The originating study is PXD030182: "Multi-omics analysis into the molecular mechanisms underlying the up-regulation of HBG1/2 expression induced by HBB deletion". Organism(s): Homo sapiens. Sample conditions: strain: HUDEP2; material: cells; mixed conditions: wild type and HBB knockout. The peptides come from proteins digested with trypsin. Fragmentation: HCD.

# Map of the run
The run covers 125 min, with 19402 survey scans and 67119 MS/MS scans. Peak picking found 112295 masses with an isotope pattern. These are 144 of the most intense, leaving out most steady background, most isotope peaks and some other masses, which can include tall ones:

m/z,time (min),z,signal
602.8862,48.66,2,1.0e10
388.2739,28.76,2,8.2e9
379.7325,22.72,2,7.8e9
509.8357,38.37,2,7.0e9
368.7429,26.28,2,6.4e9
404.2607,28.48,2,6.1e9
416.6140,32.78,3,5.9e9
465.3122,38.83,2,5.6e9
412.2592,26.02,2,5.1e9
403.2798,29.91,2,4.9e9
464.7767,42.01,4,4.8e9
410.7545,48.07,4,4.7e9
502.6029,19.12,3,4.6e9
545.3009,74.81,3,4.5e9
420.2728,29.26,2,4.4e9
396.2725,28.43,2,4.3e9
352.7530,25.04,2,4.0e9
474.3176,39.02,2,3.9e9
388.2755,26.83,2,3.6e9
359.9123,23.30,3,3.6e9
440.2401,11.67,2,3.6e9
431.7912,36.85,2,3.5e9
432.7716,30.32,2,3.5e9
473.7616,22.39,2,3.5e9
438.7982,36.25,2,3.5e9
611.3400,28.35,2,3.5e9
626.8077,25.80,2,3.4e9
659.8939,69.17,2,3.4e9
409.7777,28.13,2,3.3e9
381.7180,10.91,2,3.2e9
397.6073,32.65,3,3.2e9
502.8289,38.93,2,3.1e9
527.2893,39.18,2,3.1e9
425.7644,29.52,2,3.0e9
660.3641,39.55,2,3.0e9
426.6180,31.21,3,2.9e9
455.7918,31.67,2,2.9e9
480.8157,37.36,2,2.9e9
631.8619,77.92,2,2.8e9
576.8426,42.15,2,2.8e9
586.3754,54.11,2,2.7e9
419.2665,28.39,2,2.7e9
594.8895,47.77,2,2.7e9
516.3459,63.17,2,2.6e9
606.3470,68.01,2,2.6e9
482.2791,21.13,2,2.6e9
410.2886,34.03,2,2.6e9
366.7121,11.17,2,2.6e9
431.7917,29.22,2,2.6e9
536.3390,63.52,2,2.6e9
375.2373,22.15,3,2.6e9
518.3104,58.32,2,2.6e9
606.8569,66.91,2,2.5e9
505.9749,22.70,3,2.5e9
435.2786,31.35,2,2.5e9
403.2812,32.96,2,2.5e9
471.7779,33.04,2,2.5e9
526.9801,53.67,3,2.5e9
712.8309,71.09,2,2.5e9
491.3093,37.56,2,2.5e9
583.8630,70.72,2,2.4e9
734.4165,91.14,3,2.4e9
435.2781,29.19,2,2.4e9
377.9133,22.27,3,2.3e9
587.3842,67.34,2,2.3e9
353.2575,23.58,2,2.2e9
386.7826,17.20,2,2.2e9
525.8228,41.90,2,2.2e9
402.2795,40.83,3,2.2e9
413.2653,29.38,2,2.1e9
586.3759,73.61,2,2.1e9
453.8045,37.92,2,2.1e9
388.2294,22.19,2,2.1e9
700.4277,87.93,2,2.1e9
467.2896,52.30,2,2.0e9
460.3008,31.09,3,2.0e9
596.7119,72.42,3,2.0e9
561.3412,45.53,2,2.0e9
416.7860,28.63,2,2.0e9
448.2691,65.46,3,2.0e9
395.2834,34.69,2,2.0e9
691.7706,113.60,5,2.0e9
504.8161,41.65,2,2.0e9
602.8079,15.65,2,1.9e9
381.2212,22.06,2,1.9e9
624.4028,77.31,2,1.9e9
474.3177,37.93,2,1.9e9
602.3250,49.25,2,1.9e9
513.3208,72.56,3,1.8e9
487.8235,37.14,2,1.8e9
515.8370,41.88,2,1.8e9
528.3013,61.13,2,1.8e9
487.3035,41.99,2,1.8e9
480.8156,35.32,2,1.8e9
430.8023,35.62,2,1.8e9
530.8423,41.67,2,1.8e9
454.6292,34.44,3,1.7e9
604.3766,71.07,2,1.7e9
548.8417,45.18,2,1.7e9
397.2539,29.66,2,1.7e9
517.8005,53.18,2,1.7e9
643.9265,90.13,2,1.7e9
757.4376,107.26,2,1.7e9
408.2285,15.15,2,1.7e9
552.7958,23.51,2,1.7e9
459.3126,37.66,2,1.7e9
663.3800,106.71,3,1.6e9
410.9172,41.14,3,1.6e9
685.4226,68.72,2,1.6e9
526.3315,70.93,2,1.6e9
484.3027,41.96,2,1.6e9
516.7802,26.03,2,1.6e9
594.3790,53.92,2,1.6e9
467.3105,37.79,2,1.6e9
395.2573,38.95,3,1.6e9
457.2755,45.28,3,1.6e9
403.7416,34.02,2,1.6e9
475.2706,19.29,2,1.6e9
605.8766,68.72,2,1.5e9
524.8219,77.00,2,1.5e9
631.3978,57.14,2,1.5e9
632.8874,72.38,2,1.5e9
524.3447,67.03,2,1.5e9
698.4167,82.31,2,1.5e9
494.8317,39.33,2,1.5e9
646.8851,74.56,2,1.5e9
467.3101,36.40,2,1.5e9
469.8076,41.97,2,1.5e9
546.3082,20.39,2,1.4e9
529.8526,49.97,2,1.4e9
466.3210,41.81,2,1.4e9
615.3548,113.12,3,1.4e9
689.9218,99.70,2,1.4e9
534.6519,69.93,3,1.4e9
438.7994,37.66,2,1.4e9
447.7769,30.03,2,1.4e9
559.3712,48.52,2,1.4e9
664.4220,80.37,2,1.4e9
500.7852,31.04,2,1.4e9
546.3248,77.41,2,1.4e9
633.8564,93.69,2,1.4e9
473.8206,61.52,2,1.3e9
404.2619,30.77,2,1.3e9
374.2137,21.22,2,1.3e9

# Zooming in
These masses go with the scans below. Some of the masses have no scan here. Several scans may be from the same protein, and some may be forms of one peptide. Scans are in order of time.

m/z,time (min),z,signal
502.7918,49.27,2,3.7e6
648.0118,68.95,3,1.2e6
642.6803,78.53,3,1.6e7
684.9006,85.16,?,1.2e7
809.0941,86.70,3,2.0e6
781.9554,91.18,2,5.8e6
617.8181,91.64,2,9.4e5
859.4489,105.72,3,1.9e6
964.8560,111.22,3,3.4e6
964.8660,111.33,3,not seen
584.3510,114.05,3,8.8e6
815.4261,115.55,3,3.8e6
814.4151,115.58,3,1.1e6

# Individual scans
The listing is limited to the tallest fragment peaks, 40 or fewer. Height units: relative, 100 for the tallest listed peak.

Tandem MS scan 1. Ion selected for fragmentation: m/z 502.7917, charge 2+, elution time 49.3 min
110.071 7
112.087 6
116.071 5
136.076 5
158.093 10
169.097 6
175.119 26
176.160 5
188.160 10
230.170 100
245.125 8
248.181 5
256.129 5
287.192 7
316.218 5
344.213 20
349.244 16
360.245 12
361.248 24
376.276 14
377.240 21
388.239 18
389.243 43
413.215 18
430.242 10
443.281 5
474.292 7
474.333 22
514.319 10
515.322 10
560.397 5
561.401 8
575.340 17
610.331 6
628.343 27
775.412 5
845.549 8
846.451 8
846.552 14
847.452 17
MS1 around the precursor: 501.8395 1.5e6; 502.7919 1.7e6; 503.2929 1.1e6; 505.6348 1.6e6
Fragment assignments: imm. R-NH3 112.09; y1-NH3 158.09; y1 175.12; cleaved tag 230.17; y2-NH3 245.13; int. PAS 256.13; a1 349.24; b1 377.24; y4-NH3 413.22; y4 430.24; b2 474.29; b3 575.34; y6-H2O 610.33; y6 628.34
Match: (tmt)-FPTPASR
Estimated probability: 90%
Competing matches: none
Source protein: Transcription initiation factor TFIID subunit 2 (TAF2, Q6P1X5)

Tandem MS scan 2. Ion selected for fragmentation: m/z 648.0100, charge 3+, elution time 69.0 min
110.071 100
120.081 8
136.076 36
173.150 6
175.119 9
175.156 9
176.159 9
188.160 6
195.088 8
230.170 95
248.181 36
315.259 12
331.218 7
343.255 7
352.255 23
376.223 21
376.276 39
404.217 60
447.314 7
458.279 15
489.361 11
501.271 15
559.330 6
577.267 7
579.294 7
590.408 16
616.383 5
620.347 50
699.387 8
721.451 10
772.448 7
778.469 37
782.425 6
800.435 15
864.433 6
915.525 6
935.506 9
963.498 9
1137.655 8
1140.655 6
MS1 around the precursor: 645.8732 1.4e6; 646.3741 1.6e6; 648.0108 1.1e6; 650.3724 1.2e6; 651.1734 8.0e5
Fragment assignments: imm. H 110.07; imm. Y 136.08; cleaved tag 230.17; a1 315.26; b1 343.26; y1 376.28; b2 458.28; y2 489.36; b3 559.33; y3 590.41; b5-CH4SO 699.39; y4 721.45; y5 778.47; b6-CH4SO 800.44; b6 864.43; y6 915.53; b7-CH4SO 963.50
Match: (tmt)-IDTM(ox)GTYHGMTLK(tmt)
Estimated probability: 99%
Competing matches: none
Source protein: Parafibromin (CDC73, Q6P1J9)

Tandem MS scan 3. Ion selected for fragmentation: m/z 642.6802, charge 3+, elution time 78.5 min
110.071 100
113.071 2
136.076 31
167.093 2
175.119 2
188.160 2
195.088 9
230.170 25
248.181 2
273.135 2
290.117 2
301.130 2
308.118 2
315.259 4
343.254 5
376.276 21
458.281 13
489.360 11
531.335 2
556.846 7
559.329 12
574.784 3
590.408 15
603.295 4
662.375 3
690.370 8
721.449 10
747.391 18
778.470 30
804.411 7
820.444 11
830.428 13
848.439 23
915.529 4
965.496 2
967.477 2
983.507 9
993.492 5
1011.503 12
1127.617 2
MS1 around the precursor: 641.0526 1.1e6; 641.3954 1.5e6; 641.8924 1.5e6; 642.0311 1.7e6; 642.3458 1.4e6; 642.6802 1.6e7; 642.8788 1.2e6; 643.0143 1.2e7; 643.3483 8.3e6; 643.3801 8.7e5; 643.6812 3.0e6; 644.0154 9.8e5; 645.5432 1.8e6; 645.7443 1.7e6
Relative to scan 2, this peptide measures about 15.99 Da lighter. Recurring here: scan 2's b2, b3, y1, y2, y3, y4, y5 and y6. Shifted by that mass: scan 2's b6 to 848.44.
Fragment assignments: imm. H 110.07; imm. Y 136.08; int. HG-CO 167.09; int. HG 195.09; cleaved tag 230.17; int. YH-CO 273.14; int. TMG 290.12; int. YH 301.13; a1 315.26; b1 343.25; y1 376.28; b2 458.28; y2 489.36; a3 531.34; b3 559.33; b8++ 574.78; y3 590.41; b9++ 603.30; a4 662.38; b4 690.37; y4 721.45; b5 747.39; y5 778.47; a6 820.44; b6-H2O 830.43; b6 848.44; y6 915.53; a7 983.51; b7-H2O 993.49; b7 1011.50
Match: (tmt)-IDTMGTYHGMTLK(tmt)
Estimated probability: 99%
Competing matches: none
Source protein: Parafibromin (CDC73, Q6P1J9)

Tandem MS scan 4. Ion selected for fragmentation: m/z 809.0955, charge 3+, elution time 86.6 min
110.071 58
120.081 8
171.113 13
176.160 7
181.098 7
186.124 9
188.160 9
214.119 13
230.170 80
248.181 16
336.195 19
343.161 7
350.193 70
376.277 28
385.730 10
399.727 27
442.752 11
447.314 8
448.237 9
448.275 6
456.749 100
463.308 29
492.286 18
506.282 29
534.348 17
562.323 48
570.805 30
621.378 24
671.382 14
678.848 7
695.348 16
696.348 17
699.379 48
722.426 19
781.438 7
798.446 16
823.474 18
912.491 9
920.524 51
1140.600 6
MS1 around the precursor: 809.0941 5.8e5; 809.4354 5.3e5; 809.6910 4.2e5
Fragment assignments: imm. H 110.07; imm. F 120.08; int. VN-CO 186.12; int. VN 214.12; cleaved tag 230.17; int. NVE 343.16; b4++ 350.19; y1 376.28; b5++ 399.73; b6-NH3++ 448.24; b2 448.28; b6++ 456.75; y2 463.31; b7++ 506.28; y3 534.35; b3 562.32; b8++ 570.81; y4 621.38; a4 671.38; b10-H2O++ 678.85; b4 699.38; y5 722.43; b5 798.45; y6 823.47; b6 912.49; y7 920.52; b8 1140.60
Match: (tmt)-FANHVNVEFSMPTTSASK(tmt)
Estimated probability: 99%
Competing matches: none
Source protein: Stonin-2 (STON2, Q8WXE9)

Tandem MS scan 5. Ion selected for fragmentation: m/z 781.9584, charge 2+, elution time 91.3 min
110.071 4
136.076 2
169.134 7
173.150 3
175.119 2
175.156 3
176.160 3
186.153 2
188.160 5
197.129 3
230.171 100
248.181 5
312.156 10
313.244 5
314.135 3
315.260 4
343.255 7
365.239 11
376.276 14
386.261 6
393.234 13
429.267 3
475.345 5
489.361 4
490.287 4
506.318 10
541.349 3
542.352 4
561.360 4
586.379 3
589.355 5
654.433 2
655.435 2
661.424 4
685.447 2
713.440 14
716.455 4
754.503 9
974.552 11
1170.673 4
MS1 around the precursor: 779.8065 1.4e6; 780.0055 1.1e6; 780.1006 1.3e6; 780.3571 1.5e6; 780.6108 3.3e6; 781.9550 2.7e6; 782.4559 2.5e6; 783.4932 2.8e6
Fragment assignments: imm. Y 136.08; cleaved tag 230.17; int. PSE 314.14; a1 365.24; y1 376.28; b1 393.23; y2 475.35; b2 490.29; a3 561.36; b3 589.36; y3 661.42; y6 974.55; y8 1170.67
Match: (tmt)-YPVPSEWVK(tmt)
Estimated probability: 90%
Competing matches: none
Source protein: Stonin-2 (STON2, Q8WXE9)

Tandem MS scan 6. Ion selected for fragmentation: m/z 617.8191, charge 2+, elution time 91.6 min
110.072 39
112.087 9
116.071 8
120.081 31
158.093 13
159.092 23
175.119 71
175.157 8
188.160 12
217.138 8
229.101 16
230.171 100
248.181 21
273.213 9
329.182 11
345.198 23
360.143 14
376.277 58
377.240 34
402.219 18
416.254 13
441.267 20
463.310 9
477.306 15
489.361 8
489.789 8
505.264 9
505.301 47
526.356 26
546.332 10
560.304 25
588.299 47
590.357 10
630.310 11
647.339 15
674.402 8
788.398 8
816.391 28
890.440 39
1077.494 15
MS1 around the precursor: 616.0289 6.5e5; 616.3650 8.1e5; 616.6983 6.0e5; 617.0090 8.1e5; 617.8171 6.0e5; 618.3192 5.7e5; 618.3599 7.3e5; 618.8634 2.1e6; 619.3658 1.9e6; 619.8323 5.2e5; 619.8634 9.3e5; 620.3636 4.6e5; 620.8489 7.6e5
Fragment assignments: imm. R-NH3 112.09; y1-NH3 158.09; imm. W 159.09; y1 175.12; cleaved tag 230.17; b1 345.20; int. PMM 360.14; b2 402.22; a3 560.30; b3 588.30; y5-NH3 630.31; y5 647.34; a5 788.40; b5 816.39; y7 890.44
Match: (tmt)-DGWPMMLR
Estimated probability: 95%
Competing matches: none
Source protein: Stonin-2 (STON2, Q8WXE9)

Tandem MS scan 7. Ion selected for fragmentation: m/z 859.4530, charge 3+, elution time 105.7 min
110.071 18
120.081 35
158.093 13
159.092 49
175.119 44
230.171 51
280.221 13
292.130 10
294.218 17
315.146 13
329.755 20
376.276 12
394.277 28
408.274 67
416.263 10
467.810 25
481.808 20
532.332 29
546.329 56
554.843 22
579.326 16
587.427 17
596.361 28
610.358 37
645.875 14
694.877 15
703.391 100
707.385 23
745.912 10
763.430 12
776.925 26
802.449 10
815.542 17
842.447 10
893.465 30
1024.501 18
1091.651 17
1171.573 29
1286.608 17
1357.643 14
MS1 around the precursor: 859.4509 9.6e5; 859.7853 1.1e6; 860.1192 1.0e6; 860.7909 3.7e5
Fragment assignments: imm. F 120.08; y1-NH3 158.09; imm. W 159.09; y1 175.12; cleaved tag 230.17; int. QY 292.13; b1++ 294.22; int. WQ 315.15; b3++ 408.27; y3 416.26; b4++ 481.81; b5++ 546.33; y4 579.33; b1 587.43; b6++ 610.36; b7++ 645.88; b8-NH3++ 694.88; b8++ 703.39; y5 707.39; b9++ 776.93; b3 815.54; b10++ 842.45; y6 893.47; y7 1024.50; b5 1091.65; y8 1171.57; y9 1286.61; y10 1357.64
Match: (tmt)-K(tmt)VEFEQADFMWQYQLR
Estimated probability: 99%
Competing matches: none
Source protein: Transcription initiation factor TFIID subunit 2 (TAF2, Q6P1X5)

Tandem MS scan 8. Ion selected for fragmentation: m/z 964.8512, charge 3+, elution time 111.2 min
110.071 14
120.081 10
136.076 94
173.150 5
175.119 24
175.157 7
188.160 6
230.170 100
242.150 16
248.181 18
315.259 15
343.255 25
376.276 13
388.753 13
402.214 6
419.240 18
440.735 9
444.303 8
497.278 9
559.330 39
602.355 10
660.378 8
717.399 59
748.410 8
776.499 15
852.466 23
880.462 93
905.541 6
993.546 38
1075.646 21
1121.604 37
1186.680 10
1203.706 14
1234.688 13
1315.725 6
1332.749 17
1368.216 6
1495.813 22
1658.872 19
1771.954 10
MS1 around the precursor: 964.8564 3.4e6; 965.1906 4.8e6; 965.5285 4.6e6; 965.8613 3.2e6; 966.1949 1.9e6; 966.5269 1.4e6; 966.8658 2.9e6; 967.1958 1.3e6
Fragment assignments: imm. F 120.08; imm. Y 136.08; y1 175.12; cleaved tag 230.17; int. LQ 242.15; a1 315.26; b1 343.26; y4++ 388.75; y3-NH3 402.21; y3 419.24; b2 444.30; b3 559.33; y8++ 602.36; b4 660.38; b5 717.40; y10++ 748.41; y4 776.50; a6 852.47; b6 880.46; y5 905.54; b7 993.55; y7 1075.65; b8 1121.60; y8-NH3 1186.68; y8 1203.71; b9 1234.69; y9-NH3 1315.73; y9 1332.75; y10 1495.81; y11 1658.87; y12 1771.95
Match: (tmt)-LTDTGYLQLYYEQGLEK(tmt)PFR
Estimated probability: 90%
Competing matches: none
Source protein: Stonin-2 (STON2, Q8WXE9)

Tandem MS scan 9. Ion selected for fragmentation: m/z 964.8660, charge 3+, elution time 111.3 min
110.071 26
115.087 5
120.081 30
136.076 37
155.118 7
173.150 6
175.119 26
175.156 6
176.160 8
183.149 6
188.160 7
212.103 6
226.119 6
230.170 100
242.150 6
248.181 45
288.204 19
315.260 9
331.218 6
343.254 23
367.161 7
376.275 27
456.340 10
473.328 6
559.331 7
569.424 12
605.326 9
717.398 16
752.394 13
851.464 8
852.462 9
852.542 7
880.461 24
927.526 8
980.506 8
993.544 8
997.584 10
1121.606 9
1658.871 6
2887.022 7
Same precursor as scan 8 and at about the same time. The peaks in common include that scan's b1, b3, b5, b6, b7, b8, y1 and y11.
Fragment assignments: imm. F 120.08; imm. Y 136.08; y1 175.12; cleaved tag 230.17; a1 315.26; b1 343.25; b3 559.33; b5 717.40; a6 852.46; b6 880.46; b7 993.54; b8 1121.61; y11 1658.87
Match: (tmt)-LTDTGYLQLYYEQGLEK(tmt)PFR
Estimated probability: 90%
Competing matches: none
Source protein: Stonin-2 (STON2, Q8WXE9)

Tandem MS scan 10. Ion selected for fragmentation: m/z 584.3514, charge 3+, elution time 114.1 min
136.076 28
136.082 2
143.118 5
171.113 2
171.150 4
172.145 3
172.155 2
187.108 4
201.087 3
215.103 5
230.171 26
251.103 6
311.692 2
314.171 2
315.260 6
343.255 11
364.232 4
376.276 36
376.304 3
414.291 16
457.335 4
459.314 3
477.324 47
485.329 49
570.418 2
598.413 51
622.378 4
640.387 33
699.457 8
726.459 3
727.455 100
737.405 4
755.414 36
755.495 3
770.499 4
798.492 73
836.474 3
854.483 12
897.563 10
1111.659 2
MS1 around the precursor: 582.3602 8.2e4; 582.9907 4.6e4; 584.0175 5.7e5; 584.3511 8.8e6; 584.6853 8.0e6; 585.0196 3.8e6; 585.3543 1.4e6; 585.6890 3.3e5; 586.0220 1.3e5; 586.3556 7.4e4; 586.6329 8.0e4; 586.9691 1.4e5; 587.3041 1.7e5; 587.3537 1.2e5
Fragment assignments: imm. Y 136.08; int. AV-CO 143.12; int. AV 171.11; int. VD-CO 187.11; int. EA 201.09; int. VD 215.10; cleaved tag 230.17; y3-H2O++ 311.69; int. ALE 314.17; a1 315.26; b1 343.26; y1 376.28; b2 414.29; a3 457.34; y2-H2O 459.31; y2 477.32; b3 485.33; a4 570.42; b4 598.41; y3-H2O 622.38; y3 640.39; a5 699.46; b5 727.46; y4-H2O 737.41; y4 755.41; a6 770.50; b6 798.49; y5-H2O 836.47; y5 854.48; b7 897.56; b9 1111.66
Match: (tmt)-IAALEAVVDYTK(tmt)
Estimated probability: 99%
Competing matches: none
Source protein: Transcription initiation factor TFIID subunit 2 (TAF2, Q6P1X5)

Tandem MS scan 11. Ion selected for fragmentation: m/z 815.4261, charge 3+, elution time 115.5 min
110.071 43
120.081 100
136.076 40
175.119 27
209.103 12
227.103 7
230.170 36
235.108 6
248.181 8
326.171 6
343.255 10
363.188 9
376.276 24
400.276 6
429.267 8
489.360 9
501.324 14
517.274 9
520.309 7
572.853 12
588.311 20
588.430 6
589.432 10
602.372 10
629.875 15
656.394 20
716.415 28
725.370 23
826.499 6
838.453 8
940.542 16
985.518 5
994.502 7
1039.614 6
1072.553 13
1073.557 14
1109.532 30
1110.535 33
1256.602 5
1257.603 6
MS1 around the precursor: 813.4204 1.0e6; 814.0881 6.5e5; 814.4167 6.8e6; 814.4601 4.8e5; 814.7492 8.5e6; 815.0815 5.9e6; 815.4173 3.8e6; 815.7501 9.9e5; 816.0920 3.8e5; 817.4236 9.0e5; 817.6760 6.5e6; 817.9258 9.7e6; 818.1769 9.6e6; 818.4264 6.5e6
Fragment assignments: imm. H 110.07; imm. F 120.08; imm. Y 136.08; y1 175.12; int. HA 209.10; cleaved tag 230.17; int. SF 235.11; b1 343.26; y6++ 363.19; b2 400.28; b3 501.32; y4 517.27; y5 588.31; b4 602.37; b5 716.42; y6 725.37; y7 838.45; y8 985.52; b7 994.50; y9 1072.55; y9 M+1 1073.56; b8 1109.53; b8 M+1 1110.54; b9 1256.60; b9 M+1 1257.60
Match: (tmt)-LGTTNYDDFLSFIHAVQDR as its M+3 isotope
Estimated probability: 90%
Competing matches: none
Source protein: Stonin-2 (STON2, Q8WXE9)

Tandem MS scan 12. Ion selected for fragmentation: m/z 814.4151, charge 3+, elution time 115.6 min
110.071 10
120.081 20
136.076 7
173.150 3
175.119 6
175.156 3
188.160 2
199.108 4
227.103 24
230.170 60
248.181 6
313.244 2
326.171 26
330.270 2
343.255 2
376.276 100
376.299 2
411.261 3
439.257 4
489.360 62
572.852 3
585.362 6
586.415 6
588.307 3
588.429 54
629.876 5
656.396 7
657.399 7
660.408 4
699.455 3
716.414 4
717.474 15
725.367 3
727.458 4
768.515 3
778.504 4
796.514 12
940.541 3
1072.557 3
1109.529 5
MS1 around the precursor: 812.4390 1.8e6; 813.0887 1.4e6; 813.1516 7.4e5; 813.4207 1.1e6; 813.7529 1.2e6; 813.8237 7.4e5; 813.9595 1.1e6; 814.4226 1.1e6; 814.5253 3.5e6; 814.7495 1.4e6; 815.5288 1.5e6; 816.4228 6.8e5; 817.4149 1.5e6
Fragment assignments: imm. H 110.07; imm. F 120.08; imm. Y 136.08; y1 175.12; cleaved tag 230.17; b1 343.26; y5 588.31; b5 716.41; y6 725.37; y9 1072.56; b8 1109.53
Match: (tmt)-LGTTNYDDFLSFIHAVQDR
Estimated probability: 90%
Competing matches: none
Source protein: Stonin-2 (STON2, Q8WXE9)

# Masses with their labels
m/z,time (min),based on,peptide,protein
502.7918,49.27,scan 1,(tmt)-FPTPASR,TAF2
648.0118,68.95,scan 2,(tmt)-IDTM(ox)GTYHGMTLK(tmt),CDC73
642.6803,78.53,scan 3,(tmt)-IDTMGTYHGMTLK(tmt),CDC73
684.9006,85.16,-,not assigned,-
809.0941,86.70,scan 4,(tmt)-FANHVNVEFSMPTTSASK(tmt),STON2
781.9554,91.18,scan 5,(tmt)-YPVPSEWVK(tmt),STON2
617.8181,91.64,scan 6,(tmt)-DGWPMMLR,STON2
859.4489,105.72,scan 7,(tmt)-K(tmt)VEFEQADFMWQYQLR,TAF2
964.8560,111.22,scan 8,(tmt)-LTDTGYLQLYYEQGLEK(tmt)PFR,STON2
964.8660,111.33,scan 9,(tmt)-LTDTGYLQLYYEQGLEK(tmt)PFR,STON2
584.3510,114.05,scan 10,(tmt)-IAALEAVVDYTK(tmt),TAF2
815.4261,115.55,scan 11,(tmt)-LGTTNYDDFLSFIHAVQDR as its M+3 isotope,STON2
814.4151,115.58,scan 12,(tmt)-LGTTNYDDFLSFIHAVQDR,STON2

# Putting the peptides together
- Scans 1, 7 and 10: 3 peptides of Transcription initiation factor TFIID subunit 2 (TAF2, Q6P1X5). These scans cover residues 639-654, 672-678 and 888-899 of its 1199 residues.
- Scans 4, 5, 6, 8, 9, 11 and 12: 5 peptides of Stonin-2 (STON2, Q8WXE9). These scans cover residues 426-433, 453-472, 530-548, 732-740 and 827-844 of its 905 residues.